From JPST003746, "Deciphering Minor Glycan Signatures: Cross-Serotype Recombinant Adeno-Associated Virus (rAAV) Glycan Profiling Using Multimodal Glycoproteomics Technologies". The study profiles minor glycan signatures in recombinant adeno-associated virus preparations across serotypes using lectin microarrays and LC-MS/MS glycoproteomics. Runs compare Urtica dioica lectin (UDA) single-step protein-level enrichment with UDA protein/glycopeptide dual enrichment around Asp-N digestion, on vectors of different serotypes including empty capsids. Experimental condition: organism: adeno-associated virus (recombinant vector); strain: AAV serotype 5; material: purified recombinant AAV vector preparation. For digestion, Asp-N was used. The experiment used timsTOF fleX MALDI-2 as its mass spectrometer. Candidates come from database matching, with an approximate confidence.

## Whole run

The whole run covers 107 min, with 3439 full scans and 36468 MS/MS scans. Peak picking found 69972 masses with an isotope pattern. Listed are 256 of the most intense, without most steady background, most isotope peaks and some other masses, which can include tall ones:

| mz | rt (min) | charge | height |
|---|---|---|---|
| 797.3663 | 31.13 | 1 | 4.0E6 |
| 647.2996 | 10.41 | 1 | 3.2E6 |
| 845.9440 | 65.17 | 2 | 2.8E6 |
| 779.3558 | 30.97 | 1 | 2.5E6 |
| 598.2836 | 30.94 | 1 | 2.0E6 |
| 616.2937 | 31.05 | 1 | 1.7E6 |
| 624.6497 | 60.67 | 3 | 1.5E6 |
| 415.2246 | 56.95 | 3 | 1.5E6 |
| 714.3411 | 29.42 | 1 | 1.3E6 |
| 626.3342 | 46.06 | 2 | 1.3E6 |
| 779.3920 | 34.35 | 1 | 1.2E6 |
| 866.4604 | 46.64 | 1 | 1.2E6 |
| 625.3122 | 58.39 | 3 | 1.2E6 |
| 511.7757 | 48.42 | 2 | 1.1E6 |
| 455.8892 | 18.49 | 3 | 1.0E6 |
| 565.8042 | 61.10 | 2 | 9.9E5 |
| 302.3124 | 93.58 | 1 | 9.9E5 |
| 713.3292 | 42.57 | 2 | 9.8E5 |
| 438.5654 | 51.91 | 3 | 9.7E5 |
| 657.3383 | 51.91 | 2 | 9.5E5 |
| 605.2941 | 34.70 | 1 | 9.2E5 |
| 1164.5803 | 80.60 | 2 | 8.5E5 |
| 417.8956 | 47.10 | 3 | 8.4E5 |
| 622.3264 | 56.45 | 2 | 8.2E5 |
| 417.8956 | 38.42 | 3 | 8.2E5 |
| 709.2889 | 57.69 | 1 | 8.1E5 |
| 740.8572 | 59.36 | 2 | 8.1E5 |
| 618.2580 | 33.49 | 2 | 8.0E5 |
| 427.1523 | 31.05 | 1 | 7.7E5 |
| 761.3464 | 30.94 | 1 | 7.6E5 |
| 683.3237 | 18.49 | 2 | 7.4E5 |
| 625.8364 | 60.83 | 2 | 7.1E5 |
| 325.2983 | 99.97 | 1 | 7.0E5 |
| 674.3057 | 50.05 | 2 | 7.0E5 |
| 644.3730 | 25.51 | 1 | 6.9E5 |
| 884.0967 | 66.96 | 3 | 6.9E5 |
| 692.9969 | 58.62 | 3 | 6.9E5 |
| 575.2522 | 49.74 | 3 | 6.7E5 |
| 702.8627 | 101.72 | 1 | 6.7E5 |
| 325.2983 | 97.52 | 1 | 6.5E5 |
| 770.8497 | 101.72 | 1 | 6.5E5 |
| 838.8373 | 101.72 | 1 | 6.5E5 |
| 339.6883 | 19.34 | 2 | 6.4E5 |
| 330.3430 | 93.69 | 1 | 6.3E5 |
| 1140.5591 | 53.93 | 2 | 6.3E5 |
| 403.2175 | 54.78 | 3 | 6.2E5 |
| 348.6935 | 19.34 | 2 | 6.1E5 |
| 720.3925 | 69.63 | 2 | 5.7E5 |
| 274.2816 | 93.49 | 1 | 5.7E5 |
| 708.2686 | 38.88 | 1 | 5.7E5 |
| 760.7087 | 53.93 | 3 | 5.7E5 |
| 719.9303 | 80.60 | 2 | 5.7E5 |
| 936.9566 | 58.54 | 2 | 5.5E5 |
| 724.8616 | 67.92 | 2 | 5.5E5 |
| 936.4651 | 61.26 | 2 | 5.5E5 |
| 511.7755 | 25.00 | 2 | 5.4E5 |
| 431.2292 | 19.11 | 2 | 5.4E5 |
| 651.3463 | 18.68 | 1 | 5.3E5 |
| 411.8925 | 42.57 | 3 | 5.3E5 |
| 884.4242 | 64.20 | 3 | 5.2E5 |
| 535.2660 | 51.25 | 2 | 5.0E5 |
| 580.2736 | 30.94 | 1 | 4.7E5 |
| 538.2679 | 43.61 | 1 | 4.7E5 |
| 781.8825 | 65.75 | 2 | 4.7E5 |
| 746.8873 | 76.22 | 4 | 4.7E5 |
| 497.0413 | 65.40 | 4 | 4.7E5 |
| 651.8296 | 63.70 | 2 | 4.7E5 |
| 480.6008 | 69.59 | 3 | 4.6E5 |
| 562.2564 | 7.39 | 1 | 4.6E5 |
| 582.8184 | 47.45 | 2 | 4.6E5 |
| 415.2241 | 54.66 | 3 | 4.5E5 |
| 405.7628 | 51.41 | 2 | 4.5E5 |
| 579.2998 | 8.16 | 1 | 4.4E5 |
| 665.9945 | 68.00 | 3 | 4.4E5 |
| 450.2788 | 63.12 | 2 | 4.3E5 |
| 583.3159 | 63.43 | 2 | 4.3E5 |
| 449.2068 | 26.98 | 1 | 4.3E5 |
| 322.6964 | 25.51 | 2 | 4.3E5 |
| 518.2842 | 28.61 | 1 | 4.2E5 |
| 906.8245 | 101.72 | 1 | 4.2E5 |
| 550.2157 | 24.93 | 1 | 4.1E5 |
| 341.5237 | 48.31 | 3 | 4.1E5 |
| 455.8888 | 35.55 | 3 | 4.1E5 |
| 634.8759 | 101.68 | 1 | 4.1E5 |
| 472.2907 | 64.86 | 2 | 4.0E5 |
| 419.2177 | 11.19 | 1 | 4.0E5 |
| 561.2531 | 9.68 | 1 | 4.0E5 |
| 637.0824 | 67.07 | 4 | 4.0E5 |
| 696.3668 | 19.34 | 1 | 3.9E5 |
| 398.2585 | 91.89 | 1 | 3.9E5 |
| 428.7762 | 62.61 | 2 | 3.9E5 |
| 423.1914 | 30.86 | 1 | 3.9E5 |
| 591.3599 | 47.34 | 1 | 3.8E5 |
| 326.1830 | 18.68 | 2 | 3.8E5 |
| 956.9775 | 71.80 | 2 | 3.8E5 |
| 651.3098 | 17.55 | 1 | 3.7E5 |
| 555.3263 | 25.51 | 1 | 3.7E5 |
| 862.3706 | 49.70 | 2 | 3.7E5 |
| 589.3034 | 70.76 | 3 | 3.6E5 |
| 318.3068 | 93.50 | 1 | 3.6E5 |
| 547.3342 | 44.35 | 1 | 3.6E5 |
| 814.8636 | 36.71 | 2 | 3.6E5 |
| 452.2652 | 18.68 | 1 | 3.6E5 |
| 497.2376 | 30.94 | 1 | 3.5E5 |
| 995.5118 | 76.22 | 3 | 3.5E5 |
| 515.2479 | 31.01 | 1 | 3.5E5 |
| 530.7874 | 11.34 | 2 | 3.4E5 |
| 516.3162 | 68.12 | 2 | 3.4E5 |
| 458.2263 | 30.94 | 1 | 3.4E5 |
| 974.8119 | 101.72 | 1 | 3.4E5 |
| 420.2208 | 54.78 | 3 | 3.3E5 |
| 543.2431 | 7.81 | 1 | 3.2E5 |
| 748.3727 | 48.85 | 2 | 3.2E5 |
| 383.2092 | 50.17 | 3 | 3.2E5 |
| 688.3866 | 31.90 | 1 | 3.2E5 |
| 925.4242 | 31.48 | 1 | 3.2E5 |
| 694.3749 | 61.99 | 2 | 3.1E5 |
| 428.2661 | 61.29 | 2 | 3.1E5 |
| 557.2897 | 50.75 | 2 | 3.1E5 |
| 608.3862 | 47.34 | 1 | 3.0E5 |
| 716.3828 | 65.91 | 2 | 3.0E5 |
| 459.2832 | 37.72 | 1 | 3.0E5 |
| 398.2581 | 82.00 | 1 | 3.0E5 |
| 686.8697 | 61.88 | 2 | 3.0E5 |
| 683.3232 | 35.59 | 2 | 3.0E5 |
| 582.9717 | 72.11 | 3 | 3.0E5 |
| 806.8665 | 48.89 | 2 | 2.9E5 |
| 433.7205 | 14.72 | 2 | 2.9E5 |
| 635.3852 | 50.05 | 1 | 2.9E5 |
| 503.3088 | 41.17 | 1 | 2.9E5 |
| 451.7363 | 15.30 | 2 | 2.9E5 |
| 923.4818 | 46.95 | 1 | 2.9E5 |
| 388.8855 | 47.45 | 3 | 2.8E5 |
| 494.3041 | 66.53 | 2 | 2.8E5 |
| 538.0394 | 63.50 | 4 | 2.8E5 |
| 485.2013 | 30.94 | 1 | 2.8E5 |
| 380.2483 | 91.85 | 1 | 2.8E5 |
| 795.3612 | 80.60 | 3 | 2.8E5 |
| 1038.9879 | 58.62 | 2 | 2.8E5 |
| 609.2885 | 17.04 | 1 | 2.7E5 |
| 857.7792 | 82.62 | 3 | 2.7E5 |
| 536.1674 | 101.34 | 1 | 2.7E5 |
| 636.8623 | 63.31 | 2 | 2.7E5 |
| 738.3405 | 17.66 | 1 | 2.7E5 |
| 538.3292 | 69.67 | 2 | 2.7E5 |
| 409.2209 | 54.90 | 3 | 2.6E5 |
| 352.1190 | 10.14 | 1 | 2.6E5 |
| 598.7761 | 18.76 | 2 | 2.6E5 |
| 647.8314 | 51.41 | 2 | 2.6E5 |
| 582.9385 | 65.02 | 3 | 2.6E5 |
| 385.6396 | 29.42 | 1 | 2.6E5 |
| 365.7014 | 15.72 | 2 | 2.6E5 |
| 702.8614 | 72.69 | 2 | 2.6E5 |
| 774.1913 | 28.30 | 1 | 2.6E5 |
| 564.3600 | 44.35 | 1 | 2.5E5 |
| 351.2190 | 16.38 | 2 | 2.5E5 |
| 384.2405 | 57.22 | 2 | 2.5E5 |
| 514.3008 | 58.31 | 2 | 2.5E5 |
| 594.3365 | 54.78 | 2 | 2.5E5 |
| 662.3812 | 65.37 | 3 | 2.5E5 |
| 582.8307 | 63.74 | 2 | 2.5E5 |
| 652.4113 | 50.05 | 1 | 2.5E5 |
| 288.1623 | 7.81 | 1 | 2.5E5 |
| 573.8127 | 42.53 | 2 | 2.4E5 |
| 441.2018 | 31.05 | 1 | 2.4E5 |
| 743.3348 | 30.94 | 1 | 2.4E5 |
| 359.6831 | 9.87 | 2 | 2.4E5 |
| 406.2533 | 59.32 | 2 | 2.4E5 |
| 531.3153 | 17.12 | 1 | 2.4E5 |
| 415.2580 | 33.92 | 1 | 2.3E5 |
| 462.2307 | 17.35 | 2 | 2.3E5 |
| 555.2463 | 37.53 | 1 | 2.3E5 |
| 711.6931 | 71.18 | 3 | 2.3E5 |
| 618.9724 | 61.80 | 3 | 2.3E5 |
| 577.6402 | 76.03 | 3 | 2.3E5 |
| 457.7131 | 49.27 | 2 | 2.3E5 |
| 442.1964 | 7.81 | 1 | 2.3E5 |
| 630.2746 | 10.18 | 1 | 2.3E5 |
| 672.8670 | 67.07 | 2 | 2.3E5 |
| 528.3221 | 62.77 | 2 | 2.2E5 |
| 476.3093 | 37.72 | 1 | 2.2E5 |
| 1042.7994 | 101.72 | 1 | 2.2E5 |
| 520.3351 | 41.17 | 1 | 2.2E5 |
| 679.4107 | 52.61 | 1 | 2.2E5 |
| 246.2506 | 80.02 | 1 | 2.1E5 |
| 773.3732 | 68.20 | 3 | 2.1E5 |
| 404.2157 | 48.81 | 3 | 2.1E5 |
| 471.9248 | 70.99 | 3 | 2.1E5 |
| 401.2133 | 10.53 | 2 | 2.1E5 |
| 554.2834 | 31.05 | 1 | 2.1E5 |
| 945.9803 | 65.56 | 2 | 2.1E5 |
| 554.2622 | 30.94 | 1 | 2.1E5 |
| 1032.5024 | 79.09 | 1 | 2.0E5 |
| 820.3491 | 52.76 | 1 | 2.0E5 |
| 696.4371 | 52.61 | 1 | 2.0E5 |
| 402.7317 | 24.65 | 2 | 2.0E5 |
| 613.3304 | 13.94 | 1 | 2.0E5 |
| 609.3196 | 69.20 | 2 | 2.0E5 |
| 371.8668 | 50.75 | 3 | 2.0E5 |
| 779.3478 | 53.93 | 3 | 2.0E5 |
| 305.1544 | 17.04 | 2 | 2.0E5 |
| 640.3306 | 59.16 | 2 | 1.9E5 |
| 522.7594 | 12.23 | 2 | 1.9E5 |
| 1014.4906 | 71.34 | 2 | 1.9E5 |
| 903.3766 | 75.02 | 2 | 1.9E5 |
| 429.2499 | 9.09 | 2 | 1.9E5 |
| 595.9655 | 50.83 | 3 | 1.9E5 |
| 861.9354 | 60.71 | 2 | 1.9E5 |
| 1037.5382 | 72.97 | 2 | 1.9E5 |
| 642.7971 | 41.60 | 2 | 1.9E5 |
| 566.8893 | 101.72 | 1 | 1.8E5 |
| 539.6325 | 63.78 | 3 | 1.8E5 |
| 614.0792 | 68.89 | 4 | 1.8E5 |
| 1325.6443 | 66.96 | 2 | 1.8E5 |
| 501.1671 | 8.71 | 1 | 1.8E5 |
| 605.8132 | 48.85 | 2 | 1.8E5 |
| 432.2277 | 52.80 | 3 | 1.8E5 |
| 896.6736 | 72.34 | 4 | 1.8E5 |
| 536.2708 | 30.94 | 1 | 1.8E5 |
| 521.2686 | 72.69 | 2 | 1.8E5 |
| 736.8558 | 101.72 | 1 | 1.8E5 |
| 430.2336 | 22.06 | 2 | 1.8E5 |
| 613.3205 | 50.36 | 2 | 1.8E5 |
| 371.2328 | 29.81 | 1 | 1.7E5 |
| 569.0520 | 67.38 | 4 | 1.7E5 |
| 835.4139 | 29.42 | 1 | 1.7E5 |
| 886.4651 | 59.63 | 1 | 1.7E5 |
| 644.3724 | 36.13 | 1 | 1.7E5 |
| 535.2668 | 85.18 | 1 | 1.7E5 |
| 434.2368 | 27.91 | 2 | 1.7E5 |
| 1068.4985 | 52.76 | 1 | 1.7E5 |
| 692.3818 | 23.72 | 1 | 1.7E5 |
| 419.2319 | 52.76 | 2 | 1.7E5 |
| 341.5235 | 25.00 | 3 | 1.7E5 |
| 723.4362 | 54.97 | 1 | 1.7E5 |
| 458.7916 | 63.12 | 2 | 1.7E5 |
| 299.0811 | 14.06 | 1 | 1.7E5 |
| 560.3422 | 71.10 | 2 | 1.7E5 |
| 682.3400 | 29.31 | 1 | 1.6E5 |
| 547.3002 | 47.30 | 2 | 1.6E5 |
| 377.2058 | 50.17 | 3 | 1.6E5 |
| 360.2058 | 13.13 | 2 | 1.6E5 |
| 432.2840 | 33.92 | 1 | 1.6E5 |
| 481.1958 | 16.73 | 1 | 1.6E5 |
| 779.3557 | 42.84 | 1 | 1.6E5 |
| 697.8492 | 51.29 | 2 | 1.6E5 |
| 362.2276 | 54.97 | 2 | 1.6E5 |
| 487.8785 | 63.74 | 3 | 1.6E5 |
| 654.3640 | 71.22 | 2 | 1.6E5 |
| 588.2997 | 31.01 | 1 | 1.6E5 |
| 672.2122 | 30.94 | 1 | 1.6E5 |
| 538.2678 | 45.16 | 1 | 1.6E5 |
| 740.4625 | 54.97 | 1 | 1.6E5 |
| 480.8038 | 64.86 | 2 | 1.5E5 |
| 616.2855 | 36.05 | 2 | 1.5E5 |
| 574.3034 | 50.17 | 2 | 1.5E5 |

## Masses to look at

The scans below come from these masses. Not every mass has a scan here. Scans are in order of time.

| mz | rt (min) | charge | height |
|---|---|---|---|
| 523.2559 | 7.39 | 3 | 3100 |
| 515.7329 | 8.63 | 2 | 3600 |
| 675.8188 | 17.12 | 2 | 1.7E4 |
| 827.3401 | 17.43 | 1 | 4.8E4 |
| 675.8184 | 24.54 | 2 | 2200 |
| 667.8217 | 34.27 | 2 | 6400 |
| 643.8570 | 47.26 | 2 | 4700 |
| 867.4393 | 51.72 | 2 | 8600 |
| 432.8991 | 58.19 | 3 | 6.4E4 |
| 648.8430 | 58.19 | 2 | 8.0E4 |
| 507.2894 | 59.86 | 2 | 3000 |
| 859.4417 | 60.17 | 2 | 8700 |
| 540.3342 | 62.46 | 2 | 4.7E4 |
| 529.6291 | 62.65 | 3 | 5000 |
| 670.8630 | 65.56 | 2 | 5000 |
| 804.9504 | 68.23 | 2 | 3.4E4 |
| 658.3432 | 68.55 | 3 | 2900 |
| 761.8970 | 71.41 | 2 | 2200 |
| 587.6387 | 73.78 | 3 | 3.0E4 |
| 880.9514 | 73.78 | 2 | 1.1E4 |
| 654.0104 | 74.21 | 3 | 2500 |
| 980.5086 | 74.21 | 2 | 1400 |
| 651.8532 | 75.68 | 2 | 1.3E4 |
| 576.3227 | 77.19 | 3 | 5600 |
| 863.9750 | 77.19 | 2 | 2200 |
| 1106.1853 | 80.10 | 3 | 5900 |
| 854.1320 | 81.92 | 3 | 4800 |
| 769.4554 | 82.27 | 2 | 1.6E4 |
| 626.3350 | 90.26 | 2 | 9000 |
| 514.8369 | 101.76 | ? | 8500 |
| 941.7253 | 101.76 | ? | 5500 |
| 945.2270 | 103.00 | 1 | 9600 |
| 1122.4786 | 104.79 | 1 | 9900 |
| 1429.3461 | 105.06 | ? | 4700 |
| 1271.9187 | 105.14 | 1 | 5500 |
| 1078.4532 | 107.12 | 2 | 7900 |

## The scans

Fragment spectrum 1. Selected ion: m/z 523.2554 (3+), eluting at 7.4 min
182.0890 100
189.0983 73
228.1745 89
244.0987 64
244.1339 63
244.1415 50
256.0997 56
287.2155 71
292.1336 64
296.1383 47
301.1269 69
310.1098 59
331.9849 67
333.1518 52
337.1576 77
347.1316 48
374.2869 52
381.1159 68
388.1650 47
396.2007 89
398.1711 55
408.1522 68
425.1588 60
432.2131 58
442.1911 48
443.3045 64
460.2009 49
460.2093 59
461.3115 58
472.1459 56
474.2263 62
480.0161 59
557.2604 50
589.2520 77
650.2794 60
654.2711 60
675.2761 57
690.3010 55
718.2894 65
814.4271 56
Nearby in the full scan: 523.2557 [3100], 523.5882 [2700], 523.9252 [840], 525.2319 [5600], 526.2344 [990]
Putative peptide: DKSEEEQSSSSVKK, probability 90%
Identified fragments: b5 (589.2520) | b6 (718.2894) | y4-H2O (443.3045) | b2 (244.1339) | a4 (432.2131) | y4 (461.3115) | a6 (690.3010) | b4 (460.2009) | b4-H2O (442.1911)

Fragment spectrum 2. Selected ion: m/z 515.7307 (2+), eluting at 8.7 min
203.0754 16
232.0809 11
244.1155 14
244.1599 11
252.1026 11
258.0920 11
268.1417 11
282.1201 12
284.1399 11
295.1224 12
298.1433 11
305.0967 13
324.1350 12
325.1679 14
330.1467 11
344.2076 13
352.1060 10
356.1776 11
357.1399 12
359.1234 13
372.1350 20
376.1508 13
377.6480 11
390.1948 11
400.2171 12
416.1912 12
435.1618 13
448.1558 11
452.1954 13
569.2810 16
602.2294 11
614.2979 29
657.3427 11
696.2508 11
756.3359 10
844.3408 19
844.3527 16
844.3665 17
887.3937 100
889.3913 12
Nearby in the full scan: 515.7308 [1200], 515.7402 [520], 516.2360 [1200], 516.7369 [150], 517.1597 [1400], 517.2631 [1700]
Putative peptide: DDQSRQGGAP, probability 60%; other, probability 40%
Identified fragments: b8 (844.3527) | b3 (359.1234) | b6-NH3++ (357.1399)

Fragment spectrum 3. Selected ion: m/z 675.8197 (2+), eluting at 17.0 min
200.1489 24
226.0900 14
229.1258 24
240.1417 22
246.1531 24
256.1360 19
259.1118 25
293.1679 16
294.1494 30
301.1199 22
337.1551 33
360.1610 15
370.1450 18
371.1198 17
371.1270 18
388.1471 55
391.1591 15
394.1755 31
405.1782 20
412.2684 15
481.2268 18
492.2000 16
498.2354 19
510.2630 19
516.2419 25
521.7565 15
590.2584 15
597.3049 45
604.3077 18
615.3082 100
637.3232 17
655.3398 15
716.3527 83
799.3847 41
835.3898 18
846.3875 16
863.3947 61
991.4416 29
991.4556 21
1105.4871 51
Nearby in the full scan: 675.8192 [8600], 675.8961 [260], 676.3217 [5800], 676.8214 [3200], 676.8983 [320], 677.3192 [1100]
Putative peptide: SGNEKVTM(+15.99)QNLN, probability 99%
Identified fragments: b6 (615.3082) | b7 (716.3527) | b8 (863.3947) | b4 (388.1471) | b10 (1105.4871) | b6-H2O (597.3049) | b5 (516.2419) | b9 (991.4556) | b5-H2O (498.2354) | y7 (835.3898) | b4-NH3 (371.1198)

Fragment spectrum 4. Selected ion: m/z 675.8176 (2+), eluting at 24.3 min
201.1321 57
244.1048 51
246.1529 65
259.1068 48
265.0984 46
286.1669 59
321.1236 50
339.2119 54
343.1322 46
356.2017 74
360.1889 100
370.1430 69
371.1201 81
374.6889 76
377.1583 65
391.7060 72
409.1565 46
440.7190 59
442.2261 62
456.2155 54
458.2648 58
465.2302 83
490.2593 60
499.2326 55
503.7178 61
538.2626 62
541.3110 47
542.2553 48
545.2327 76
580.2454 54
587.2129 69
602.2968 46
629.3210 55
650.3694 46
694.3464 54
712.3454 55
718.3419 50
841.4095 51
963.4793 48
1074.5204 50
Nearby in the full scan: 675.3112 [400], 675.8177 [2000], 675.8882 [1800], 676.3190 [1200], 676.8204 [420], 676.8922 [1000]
Putative peptide: unidentified

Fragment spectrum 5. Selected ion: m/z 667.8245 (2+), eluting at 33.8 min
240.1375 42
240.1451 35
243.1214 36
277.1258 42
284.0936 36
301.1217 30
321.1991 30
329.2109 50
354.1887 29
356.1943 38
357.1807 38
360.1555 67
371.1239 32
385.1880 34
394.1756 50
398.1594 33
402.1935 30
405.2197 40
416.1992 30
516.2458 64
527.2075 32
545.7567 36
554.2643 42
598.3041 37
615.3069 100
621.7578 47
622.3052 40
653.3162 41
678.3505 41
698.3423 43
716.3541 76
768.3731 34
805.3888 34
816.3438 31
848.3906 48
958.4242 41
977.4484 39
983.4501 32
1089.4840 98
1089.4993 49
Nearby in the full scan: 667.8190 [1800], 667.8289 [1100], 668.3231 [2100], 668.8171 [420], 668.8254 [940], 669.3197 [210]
Compared with scan 3, the neutral mass is about 15.99 Da lighter. Recurring here: that scan's b5, b6 and b7. Shifted by that mass: scan 3's b10 to 1089.4993.
Putative peptide: SGNEKVTMQNLN, probability 75%; other, probability 25%
Identified fragments: b6 (615.3069) | b7 (716.3541) | b5 (516.2458) | b10 (1089.4993) | b7-H2O (698.3423) | b9-NH3 (958.4242) | int. QNL (356.1943) | b4-NH3 (371.1239)

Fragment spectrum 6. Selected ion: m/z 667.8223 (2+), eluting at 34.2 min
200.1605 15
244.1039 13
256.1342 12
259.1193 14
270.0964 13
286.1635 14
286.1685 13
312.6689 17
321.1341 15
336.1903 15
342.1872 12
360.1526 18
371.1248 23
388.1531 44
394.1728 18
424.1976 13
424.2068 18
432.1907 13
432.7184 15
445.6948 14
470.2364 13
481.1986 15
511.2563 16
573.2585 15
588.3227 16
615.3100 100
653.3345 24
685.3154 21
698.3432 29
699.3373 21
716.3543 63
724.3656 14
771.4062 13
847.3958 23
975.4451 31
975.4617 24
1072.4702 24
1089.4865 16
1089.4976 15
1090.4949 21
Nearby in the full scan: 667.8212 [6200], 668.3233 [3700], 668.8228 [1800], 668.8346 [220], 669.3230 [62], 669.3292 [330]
Against scan 3, the neutral mass is about 15.99 Da lighter. The peaks in common include scan 3's b4, b6 and b7. Shifted by that mass: that scan's b8 to 847.3958, b9 to 975.4617, b10 to 1089.4976.
Putative peptide: SGNEKVTMQNLN, probability 99%
Identified fragments: b6 (615.3100) | b7 (716.3543) | b4 (388.1531) | b7-H2O (698.3432) | b10-NH3 (1072.4702) | b9 (975.4617) | b8 (847.3958) | b4-NH3 (371.1248) | b7-NH3 (699.3373) | b8++ (424.2068) | a4 (360.1526) | b10 (1089.4976) | y4-H2O (470.2364)

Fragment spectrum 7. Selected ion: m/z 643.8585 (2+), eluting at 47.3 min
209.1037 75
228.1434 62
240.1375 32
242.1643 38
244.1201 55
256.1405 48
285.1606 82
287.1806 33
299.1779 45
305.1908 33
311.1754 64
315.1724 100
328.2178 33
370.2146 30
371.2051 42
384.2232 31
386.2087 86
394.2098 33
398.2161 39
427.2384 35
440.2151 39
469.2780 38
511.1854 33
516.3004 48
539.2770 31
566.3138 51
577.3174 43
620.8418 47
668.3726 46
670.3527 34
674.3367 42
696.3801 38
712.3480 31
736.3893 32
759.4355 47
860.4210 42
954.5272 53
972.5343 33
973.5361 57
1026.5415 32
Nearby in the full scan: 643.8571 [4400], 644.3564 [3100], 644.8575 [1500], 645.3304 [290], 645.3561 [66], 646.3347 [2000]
Putative peptide: DKAAAAAAALQAKS, probability 90%
Identified fragments: b3 (315.1724) | b4 (386.2087) | y11-H2O (954.5272) | y8 (759.4355) | b9++ (371.2051) | b5-NH3 (440.2151) | b8 (670.3527) | y11 (972.5343) | y12-NH3 (1026.5415)

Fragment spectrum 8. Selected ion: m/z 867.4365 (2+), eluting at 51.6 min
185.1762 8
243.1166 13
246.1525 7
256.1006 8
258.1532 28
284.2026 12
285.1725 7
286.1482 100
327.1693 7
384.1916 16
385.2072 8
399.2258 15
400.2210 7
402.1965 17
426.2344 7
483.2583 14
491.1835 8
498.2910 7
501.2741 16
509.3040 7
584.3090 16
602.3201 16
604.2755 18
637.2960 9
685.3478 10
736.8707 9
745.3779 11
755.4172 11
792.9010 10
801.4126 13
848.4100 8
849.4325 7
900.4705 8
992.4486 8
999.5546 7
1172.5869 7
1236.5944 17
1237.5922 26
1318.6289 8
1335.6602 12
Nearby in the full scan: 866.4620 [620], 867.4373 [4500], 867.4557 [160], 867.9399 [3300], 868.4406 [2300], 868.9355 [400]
Putative peptide: DGLLVGSEKVTM(+15.99)QNLN, probability 60%; other, probability 40%
Identified fragments: y11 (1236.5944) | b4 (399.2258) | b15++ (801.4126) | y12 (1335.6602) | b15-NH3++ (792.9010) | y12-NH3 (1318.6289) | y11-CH4SO (1172.5869) | b5 (498.2910)

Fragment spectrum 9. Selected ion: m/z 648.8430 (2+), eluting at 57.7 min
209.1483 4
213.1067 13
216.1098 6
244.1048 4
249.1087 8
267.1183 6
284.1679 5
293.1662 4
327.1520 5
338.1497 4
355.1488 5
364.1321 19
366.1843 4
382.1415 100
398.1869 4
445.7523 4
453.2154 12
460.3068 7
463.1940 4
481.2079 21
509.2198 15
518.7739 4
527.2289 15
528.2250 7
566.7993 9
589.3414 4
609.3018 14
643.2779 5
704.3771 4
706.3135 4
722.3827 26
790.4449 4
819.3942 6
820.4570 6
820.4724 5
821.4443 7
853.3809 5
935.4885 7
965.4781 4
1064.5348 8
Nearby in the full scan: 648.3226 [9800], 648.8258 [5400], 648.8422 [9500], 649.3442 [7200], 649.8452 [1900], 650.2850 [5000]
Putative peptide: DEHVKLVNELT, probability 99%
Identified fragments: b3 (382.1415) | b6 (722.3827) | b4 (481.2079) | b3-H2O (364.1321) | b5 (609.3018) | b9 (1064.5348) | b7 (821.4443) | b8 (935.4885) | b6-H2O (704.3771) | b4-H2O (463.1940)

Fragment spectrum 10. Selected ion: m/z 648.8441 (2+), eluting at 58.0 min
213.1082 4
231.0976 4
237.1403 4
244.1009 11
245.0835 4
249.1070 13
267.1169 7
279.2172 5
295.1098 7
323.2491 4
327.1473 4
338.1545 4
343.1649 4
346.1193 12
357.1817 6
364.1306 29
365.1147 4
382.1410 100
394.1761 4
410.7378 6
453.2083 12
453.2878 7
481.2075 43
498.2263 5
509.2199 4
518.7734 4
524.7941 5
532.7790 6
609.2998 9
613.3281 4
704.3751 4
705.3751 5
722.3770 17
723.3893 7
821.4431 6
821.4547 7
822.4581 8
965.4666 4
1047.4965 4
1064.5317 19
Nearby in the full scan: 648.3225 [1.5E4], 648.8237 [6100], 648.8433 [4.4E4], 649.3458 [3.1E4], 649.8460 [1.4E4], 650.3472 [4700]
The same precursor as scan 9 and at about the same time. Shared peaks include scan 9's b3, b4, b5, b6, b7 and b9.
Putative peptide: DEHVKLVNELT, probability 99%
Identified fragments: b3 (382.1410) | b4 (481.2075) | b3-H2O (364.1306) | b9 (1064.5317) | b6 (722.3770) | a4 (453.2083) | b5 (609.2998) | b7 (821.4547) | b9++ (532.7790) | b6-H2O (704.3751) | int. VNE (343.1649) | b9-NH3 (1047.4965)

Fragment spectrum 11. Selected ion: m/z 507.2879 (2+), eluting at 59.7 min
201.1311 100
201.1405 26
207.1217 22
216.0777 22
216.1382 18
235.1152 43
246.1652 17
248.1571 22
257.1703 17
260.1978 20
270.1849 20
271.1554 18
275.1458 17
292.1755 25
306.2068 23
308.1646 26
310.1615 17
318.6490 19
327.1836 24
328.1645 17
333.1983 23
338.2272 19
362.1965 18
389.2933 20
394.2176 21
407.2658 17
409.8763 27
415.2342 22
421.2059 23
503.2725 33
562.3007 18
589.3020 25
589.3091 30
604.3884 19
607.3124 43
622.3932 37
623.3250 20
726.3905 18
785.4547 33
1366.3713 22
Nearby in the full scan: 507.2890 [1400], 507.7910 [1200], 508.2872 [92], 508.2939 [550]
Putative peptide: DLYKSFIK, probability 98%
Identified fragments: b5 (607.3124) | y5 (622.3932) | y6 (785.4547) | b5-H2O (589.3020) | y2 (260.1978) | y5-H2O (604.3884) | y3 (407.2658)

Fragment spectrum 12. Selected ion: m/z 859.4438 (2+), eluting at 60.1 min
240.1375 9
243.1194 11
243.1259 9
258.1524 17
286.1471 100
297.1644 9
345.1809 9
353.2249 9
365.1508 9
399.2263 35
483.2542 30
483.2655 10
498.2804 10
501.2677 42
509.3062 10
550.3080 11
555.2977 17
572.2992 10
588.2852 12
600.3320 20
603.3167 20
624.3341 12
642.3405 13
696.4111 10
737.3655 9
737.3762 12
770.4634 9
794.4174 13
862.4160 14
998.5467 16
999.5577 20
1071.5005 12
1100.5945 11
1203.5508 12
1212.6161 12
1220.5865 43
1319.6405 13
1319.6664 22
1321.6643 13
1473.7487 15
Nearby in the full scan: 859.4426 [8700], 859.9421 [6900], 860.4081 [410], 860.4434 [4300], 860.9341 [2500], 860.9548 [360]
Putative peptide: DGLLVGSEKVTMQNLN, probability 90%
Identified fragments: y11 (1220.5865) | b4 (399.2263) | y12 (1319.6664) | b10 iso1 (999.5577) | b10 (998.5467) | b7 (642.3405) | y11-NH3 (1203.5508) | b12-H2O (1212.6161) | b7-H2O (624.3341) | b11++ (550.3080)

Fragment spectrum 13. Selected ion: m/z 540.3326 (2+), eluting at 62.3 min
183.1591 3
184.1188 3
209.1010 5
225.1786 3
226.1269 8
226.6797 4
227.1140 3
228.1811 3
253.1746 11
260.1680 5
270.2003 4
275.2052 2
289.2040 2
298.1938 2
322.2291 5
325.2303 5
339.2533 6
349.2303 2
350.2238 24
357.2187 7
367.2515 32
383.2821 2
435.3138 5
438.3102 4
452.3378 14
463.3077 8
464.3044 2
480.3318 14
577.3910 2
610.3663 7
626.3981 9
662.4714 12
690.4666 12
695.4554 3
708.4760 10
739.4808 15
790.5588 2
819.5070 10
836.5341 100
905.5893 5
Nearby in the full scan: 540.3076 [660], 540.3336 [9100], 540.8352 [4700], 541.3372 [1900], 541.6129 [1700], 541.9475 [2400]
Putative peptide: DKPLRLPLQ, probability 99%
Identified fragments: y7 (836.5341) | y6 (739.4808) | int. PLRL (480.3318) | int. PLRLPL (690.4666) | y7-NH3 (819.5070) | y5 (626.3981) | b5 (610.3663)

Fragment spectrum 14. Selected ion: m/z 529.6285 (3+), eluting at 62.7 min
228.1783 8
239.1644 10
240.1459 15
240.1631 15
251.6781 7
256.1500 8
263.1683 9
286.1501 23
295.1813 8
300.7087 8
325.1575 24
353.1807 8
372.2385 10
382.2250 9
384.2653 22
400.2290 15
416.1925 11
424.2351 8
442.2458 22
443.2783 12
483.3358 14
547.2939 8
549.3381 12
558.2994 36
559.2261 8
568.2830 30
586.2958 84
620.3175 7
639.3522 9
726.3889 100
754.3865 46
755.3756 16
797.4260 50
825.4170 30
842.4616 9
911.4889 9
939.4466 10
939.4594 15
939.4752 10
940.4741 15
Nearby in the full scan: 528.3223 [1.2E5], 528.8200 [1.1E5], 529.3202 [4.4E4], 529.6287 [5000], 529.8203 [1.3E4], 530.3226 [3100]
Putative peptide: DAVRGSPAANVGVKVF, probability 90%
Identified fragments: a8 (726.3889) | b6 (586.2958) | a9 (797.4260) | b8 (754.3865) | a6 (558.2994) | b6-H2O (568.2830) | b9 (825.4170) | b4 (442.2458) | int. VRGS (400.2290) | b10 (939.4594) | y5 (549.3381) | b4-H2O (424.2351)

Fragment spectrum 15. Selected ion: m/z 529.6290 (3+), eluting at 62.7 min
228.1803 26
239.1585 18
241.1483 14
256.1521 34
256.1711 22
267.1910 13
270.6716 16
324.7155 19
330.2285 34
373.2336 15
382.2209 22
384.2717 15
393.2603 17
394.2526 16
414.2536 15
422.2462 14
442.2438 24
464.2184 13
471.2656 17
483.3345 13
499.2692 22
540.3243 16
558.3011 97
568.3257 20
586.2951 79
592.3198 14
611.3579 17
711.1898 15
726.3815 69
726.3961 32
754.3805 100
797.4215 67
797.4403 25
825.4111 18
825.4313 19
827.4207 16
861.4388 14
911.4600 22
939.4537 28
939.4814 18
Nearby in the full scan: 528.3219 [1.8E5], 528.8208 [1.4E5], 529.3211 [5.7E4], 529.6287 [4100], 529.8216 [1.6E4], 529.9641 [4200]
Same precursor as scan 14 and at about the same time. Shared peaks include that scan's b4, b6, b8, b9 and b10.
Putative peptide: DAVRGSPAANVGVKVF, probability 80%; other, probability 20%
Identified fragments: b8 (754.3805) | a6 (558.3011) | b6 (586.2951) | a8 (726.3961) | b10 (939.4537) | b4 (442.2438) | b5 (499.2692) | b9 (825.4313) | a5 (471.2656)

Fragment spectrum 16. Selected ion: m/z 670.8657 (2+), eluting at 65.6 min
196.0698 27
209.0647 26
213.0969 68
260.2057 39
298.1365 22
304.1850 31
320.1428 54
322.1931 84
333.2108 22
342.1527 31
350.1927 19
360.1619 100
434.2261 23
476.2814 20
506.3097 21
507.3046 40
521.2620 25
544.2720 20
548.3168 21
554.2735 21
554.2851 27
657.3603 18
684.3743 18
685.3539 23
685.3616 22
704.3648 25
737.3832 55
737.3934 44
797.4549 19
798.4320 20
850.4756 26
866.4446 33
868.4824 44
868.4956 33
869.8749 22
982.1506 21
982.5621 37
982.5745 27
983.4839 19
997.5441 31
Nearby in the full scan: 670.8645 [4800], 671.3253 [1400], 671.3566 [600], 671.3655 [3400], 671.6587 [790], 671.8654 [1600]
Putative peptide: DPFIAIHAESKL, probability 90%
Identified fragments: b3 (360.1619) | y8 (868.4824) | y8-H2O (850.4756) | b5 (544.2720) | y7 (797.4549) | b6 (657.3603) | y6 (684.3743)

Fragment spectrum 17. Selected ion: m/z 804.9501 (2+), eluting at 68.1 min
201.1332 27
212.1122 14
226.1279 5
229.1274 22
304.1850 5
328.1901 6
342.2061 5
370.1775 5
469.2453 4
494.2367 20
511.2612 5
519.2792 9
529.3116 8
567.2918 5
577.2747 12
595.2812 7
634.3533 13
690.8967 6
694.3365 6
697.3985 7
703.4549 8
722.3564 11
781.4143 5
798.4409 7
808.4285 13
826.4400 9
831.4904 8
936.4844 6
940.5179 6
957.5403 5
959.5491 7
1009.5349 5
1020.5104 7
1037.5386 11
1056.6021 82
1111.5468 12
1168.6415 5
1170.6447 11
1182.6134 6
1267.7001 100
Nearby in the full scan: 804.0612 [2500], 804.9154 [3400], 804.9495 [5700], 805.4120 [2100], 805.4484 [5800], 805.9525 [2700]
Putative peptide: DIIPNPQERTLTLV, probability 90%
Identified fragments: y11 (1267.7001) | y9 (1056.6021) | y11++ (634.3533) | y10 (1170.6447) | int. PNPQER (722.3564) | y7 (831.4904) | y8 (959.5491) | y12++ (690.8967) | int. PQER (511.2612)

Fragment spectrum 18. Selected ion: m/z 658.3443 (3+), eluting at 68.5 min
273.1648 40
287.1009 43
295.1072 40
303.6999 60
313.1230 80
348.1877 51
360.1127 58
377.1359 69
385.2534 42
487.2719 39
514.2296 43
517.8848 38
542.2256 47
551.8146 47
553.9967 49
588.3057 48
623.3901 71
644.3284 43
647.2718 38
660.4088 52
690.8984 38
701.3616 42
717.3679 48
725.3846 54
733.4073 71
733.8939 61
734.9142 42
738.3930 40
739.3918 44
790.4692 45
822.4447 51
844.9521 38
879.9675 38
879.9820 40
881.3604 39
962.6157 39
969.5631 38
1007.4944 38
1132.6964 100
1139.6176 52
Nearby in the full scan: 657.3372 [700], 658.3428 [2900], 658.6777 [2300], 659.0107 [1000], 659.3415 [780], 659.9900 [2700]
Putative peptide: DTNLC[+45.9877]AIHAKRVTIM[+15.9949]PK, probability 45%; other, probability 55%
Identified fragments: y10-CH4SO (1132.6964) | y5-NH3 (588.3057) | y12++ (690.8984)

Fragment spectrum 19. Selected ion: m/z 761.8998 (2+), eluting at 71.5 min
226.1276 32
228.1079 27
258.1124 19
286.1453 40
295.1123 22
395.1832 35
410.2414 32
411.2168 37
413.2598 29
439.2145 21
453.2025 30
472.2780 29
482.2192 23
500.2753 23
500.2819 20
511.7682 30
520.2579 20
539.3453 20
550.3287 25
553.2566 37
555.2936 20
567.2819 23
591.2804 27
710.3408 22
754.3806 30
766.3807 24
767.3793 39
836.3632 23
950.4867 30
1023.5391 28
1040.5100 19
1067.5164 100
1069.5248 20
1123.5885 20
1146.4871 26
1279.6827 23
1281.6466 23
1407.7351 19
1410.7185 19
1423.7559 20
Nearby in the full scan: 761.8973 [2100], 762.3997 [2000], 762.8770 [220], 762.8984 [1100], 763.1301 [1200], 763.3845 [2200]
Putative peptide: DGLLTEHGPFLVQP, probability 90%
Identified fragments: b10 (1067.5164) | b3 (286.1453) | a5 (472.2780) | y9 (1023.5391) | b7 (766.3807) | b5 (500.2753) | b12 (1279.6827) | int. HGPF (439.2145) | b13 (1407.7351)

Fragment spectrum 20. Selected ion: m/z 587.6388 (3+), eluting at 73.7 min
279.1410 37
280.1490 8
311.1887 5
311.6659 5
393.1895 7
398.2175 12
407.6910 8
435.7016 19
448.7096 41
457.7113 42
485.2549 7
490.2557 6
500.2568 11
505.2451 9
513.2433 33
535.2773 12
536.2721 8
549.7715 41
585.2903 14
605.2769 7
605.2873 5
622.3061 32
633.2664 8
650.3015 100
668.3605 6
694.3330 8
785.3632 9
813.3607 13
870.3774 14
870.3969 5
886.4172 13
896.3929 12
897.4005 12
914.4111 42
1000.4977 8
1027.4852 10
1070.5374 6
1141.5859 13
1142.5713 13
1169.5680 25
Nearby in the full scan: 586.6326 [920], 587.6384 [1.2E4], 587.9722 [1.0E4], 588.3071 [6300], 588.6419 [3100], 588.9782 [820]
Putative peptide: DSGPRHYTIAALLSPY, probability 90%
Identified fragments: b6 (650.3015) | b8++ (457.7113) | b8 (914.4111) | b8-H2O++ (448.7096) | b10++ (549.7715) | b5 (513.2433) | a6 (622.3061) | b11 (1169.5680) | b11++ (585.2903) | a8 (886.4172) | b7 (813.3607) | int. SGPR (398.2175) | b8-H2O iso1 (897.4005) | b8-H2O (896.3929) | b9 (1027.4852) | b9-H2O++ (505.2451) | b6-NH3 (633.2664)

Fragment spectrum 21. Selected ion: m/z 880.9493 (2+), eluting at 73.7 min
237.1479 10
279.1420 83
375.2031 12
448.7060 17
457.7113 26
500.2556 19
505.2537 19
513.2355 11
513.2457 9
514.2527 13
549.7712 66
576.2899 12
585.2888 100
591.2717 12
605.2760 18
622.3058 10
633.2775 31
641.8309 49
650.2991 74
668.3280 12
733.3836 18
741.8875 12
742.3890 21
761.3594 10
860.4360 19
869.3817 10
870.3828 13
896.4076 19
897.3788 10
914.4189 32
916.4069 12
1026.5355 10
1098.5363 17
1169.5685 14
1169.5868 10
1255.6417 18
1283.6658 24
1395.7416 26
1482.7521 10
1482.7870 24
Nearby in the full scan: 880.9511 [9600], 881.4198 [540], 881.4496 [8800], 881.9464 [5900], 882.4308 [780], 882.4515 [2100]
Same neutral mass as scan 20, in a different charge state and at about the same time. Shared peaks include scan 20's b5, b6, b8, b8++, b10++, b11 and b11++.
Putative peptide: DSGPRHYTIAALLSPY, probability 99%
Identified fragments: b11++ (585.2888) | b6 (650.2991) | b10++ (549.7712) | b12++ (641.8309) | b8 (914.4189) | b6-NH3 (633.2775) | b8++ (457.7113) | b13 (1395.7416) | b14 (1482.7870) | b14++ iso1 (742.3890) | b8-H2O (896.4076) | b9-H2O++ (505.2537) | b14-NH3++ (733.3836) | b10 (1098.5363) | b8-H2O++ (448.7060) | b11 (1169.5685) | b9++ (514.2527) | b11-H2O++ (576.2899) | b14++ (741.8875) | a6 (622.3058) | b8-NH3 (897.3788) | b5 (513.2457)

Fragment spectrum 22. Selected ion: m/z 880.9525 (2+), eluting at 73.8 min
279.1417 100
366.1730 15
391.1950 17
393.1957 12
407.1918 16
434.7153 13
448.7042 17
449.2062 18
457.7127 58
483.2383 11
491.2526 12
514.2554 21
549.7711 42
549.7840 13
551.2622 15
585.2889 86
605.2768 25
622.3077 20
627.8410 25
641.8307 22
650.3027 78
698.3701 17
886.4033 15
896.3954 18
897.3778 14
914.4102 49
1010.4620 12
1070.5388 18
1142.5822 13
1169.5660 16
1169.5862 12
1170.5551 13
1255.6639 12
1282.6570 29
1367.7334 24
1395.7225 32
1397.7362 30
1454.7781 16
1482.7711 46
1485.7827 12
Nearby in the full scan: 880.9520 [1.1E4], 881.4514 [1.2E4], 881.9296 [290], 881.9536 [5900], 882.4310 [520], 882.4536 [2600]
The same neutral mass as scan 20, in a different charge state and at about the same time. Recurring here: that scan's b6, b8, b8++, b10++, b11 and b11++.
Putative peptide: DSGPRHYTIAALLSPY, probability 99%
Identified fragments: b11++ (585.2889) | b6 (650.3027) | b8++ (457.7127) | b8 (914.4102) | b14 (1482.7711) | b10++ (549.7711) | b13 (1395.7225) | b12 (1282.6570) | b12++ (641.8307) | b9++ (514.2554) | a6 (622.3077) | b8-H2O (896.3954) | b8-H2O++ iso1 (449.2062) | b13++ (698.3701) | b8-H2O++ (448.7042) | b11 (1169.5660) | a14 (1454.7781) | y3 (366.1730) | b8-NH3 (897.3778) | b9-NH3 (1010.4620)

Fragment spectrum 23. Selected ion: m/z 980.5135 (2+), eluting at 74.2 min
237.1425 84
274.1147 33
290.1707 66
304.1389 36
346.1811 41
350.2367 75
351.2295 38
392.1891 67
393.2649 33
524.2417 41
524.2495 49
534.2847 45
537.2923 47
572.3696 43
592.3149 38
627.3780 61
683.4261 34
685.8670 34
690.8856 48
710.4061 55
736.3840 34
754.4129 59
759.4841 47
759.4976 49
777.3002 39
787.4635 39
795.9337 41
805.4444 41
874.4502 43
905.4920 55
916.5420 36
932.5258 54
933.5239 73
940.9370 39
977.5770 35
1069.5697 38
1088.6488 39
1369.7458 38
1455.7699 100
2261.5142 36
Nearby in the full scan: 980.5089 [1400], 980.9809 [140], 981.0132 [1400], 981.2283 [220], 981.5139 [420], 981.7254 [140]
Putative peptide: DLYISEGLHPRIITEGF, probability 90%
Identified fragments: y13 (1455.7699) | b3 (392.1891) | b13++ (754.4129) | y8 (932.5258) | b14-H2O++ (795.9337) | y9 (1069.5697)

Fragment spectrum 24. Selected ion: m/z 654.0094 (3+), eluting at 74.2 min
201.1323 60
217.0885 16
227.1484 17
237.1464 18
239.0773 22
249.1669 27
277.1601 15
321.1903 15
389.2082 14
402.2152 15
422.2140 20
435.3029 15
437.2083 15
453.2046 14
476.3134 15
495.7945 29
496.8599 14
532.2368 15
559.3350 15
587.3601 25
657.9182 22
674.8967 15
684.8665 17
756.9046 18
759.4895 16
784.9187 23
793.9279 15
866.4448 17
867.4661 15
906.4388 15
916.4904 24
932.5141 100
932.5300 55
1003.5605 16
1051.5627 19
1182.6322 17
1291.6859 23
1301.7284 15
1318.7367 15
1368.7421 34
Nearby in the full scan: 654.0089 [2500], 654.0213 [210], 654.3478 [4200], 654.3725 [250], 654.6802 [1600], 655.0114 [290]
Putative peptide: DLYISEGLHPRIITEGF, probability 90%
Identified fragments: y8 (932.5141) | y12 (1368.7421) | y14++ (784.9187) | y9-H2O (1051.5627) | y12++ (684.8665) | y15++ (866.4448) | y4 (453.2046)

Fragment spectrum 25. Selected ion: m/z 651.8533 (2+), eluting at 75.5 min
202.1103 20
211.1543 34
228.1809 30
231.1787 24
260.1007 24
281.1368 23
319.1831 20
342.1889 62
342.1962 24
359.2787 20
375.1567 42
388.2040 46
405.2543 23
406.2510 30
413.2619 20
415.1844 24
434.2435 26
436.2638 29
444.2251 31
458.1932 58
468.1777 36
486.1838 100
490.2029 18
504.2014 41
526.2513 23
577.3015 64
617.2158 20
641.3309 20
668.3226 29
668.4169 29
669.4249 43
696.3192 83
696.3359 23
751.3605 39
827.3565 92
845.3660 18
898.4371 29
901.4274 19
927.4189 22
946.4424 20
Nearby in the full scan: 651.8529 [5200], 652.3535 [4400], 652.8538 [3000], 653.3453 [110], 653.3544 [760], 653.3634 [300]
Putative peptide: no reliable match

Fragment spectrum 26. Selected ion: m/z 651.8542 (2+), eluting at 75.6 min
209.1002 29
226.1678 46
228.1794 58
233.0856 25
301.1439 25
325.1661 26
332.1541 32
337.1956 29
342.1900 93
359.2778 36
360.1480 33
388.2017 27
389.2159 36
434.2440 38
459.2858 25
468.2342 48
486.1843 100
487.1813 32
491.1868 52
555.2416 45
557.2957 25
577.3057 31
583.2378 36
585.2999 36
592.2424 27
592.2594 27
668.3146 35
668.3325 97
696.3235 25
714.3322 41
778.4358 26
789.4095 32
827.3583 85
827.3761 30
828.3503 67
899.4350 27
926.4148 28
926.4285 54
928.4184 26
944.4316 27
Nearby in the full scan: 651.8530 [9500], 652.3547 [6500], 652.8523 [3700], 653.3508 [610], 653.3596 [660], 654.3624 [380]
Putative peptide: EPKC[+45.9877]PLMVKVL, probability 55%; other, probability 45%
Identified fragments: b4-H2O (486.1843) | b7-H2O (827.3583) | b7-NH3 (828.3503) | b8-H2O (926.4285) | b6 (714.3322) | b5-H2O (583.2378) | b10-H2O++ (577.3057) | b8 (944.4316) | b6-H2O (696.3235)

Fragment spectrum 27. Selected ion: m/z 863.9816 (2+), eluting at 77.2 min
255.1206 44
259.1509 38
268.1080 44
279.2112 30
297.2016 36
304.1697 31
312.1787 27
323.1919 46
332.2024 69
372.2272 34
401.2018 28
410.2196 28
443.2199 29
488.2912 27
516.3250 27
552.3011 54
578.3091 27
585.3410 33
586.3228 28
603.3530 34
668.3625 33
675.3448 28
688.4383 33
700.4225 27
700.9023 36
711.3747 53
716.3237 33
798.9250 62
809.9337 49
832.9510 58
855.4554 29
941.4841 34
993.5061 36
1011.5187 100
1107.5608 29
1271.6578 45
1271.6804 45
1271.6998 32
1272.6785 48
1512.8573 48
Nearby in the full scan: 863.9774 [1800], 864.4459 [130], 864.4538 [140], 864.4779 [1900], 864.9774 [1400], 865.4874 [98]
Putative peptide: DVLKFLAAGTHLGGTNL, probability 90%
Identified fragments: y11 (1011.5187) | y7 (711.3747) | y13 iso1 (1272.6785) | y15 (1512.8573) | y13 (1271.6804) | y11-H2O (993.5061) | b5 (603.3530) | b5-H2O (585.3410) | y5-H2O (443.2199) | prec-NH3++ (855.4554) | b5-NH3 (586.3228)

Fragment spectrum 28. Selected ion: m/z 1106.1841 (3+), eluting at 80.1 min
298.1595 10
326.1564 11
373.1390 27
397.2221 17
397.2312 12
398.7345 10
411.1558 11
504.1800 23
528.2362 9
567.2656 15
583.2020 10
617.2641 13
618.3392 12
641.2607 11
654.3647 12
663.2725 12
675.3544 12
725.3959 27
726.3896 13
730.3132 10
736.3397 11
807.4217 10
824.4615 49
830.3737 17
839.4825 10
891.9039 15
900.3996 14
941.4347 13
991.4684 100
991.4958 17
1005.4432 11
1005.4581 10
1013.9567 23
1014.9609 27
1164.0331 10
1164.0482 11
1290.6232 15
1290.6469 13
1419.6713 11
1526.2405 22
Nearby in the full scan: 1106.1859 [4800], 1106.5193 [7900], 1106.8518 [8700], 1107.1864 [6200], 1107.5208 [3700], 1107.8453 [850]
Putative peptide: DEQMLNVQNKNSSYFVEWIPNNVKTAVC[+45.9877], probability 90%
Identified fragments: y9 (991.4684) | b3 (373.1390) | b4 (504.1800) | b17++ (1013.9567) | b7 (830.3737) | int. WIP (397.2221) | y11 (1290.6232) | y5 (567.2656) | b5 (617.2641) | b13-NH3++ (736.3397) | b17-NH3++ (1005.4432) | y12 (1419.6713)

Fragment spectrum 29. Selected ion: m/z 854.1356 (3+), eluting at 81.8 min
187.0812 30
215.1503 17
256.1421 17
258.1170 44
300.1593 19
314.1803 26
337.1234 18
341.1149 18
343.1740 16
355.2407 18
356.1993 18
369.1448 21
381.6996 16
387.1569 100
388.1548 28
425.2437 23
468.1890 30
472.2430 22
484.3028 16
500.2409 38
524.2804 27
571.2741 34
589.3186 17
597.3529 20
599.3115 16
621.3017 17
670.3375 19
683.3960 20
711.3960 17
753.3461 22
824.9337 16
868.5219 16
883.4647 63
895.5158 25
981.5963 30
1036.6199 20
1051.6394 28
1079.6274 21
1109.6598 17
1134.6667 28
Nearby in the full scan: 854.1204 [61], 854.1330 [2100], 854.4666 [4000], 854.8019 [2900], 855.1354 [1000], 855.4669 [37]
Putative peptide: DAAELVALAQAVNARALPAVQQNNL, probability 60%; other, probability 40%
Identified fragments: b4 (387.1569) | y8 (883.4647) | b5 (500.2409) | a5 (472.2430) | b4-H2O (369.1448) | b7 (670.3375) | int. VALA (355.2407) | int. VQQ (356.1993) | b6 (599.3115)

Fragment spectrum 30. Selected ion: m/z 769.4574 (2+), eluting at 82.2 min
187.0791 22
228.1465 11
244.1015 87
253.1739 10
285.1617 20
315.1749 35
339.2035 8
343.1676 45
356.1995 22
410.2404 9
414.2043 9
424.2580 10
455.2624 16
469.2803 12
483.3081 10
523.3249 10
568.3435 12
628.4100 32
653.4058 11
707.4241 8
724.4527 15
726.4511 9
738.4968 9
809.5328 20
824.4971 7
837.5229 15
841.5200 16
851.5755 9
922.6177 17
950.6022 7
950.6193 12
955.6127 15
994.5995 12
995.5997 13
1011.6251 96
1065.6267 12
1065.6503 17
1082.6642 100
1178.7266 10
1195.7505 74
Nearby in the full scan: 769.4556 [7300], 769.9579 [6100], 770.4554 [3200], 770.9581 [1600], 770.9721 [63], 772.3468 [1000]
Putative peptide: DAGVIAGLNVLRIIN, probability 90%
Identified fragments: y10 (1082.6642) | y9 (1011.6251) | y11 (1195.7505) | y5 (628.4100) | y7 (841.5200) | y9-NH3 iso1 (995.5997) | y9-NH3 (994.5995) | y11-NH3 (1178.7266) | y7-NH3 (824.4971)

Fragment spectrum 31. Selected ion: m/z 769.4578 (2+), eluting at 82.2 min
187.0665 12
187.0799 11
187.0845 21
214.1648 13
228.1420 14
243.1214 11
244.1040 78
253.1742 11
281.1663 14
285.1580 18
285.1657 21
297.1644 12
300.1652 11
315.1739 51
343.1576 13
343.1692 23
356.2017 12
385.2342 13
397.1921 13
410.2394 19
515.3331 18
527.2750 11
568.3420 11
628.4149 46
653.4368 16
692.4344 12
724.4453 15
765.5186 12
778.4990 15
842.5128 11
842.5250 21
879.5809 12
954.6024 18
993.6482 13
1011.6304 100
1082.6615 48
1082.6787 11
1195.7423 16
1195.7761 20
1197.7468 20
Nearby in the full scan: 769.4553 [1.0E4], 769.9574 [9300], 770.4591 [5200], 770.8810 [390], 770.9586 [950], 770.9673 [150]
Same precursor as scan 30 and at about the same time. Shared peaks include scan 30's y5, y9, y10 and y11.
Putative peptide: DAGVIAGLNVLRIIN, probability 90%
Identified fragments: y9 (1011.6304) | y10 (1082.6615) | y5 (628.4149) | y8 (954.6024) | y4 (515.3331) | y11 (1195.7423) | b4 (343.1576) | b2 (187.0665) | b6 (527.2750)

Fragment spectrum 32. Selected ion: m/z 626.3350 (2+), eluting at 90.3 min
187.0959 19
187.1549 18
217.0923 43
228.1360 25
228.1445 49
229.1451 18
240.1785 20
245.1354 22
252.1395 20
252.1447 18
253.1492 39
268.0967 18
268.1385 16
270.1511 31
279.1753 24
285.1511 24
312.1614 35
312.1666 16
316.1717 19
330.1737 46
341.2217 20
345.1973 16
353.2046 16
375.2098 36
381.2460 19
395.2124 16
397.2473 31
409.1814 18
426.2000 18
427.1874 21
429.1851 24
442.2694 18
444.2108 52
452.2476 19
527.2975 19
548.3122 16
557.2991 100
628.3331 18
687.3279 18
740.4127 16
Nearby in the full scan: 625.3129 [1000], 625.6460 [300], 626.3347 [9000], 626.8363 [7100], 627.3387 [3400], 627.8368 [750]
Putative peptide: DTINLFPATLF, probability 90%
Identified fragments: b5 (557.2991) | b4 (444.2108) | b3-H2O (312.1614) | y2 (279.1753) | b4-NH3 (427.1874) | b6-NH3 (687.3279) | b4-H2O (426.2000) | int. TINL (442.2694) | y5 (548.3122)

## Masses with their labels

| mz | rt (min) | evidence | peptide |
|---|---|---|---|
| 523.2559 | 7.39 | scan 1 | DKSEEEQSSSSVKK |
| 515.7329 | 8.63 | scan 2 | DDQSRQGGAP (uncertain) |
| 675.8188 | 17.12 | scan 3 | SGNEKVTM(+15.99)QNLN |
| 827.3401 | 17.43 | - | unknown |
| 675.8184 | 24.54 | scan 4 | unknown |
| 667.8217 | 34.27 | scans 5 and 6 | SGNEKVTMQNLN |
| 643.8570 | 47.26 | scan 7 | DKAAAAAAALQAKS |
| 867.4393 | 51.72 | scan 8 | DGLLVGSEKVTM(+15.99)QNLN (uncertain) |
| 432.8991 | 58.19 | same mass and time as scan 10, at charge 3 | DEHVKLVNELT |
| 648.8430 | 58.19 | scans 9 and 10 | DEHVKLVNELT |
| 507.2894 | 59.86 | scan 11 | DLYKSFIK |
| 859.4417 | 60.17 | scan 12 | DGLLVGSEKVTMQNLN |
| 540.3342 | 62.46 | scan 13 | DKPLRLPLQ |
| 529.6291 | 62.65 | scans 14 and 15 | DAVRGSPAANVGVKVF |
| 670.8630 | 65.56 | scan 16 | DPFIAIHAESKL |
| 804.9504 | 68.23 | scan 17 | DIIPNPQERTLTLV |
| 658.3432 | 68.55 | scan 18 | DTNLC[+45.9877]AIHAKRVTIM[+15.9949]PK (only a guess) |
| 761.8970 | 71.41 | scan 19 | DGLLTEHGPFLVQP |
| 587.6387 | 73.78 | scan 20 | DSGPRHYTIAALLSPY |
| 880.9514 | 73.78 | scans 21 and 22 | DSGPRHYTIAALLSPY |
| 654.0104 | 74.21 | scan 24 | DLYISEGLHPRIITEGF |
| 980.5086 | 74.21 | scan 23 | DLYISEGLHPRIITEGF |
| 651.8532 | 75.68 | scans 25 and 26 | EPKC[+45.9877]PLMVKVL (uncertain) |
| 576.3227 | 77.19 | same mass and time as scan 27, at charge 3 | DVLKFLAAGTHLGGTNL |
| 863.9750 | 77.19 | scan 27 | DVLKFLAAGTHLGGTNL |
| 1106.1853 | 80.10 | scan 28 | DEQMLNVQNKNSSYFVEWIPNNVKTAVC[+45.9877] |
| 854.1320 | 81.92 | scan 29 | DAAELVALAQAVNARALPAVQQNNL (uncertain) |
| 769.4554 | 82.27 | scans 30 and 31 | DAGVIAGLNVLRIIN |
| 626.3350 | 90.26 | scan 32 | DTINLFPATLF |
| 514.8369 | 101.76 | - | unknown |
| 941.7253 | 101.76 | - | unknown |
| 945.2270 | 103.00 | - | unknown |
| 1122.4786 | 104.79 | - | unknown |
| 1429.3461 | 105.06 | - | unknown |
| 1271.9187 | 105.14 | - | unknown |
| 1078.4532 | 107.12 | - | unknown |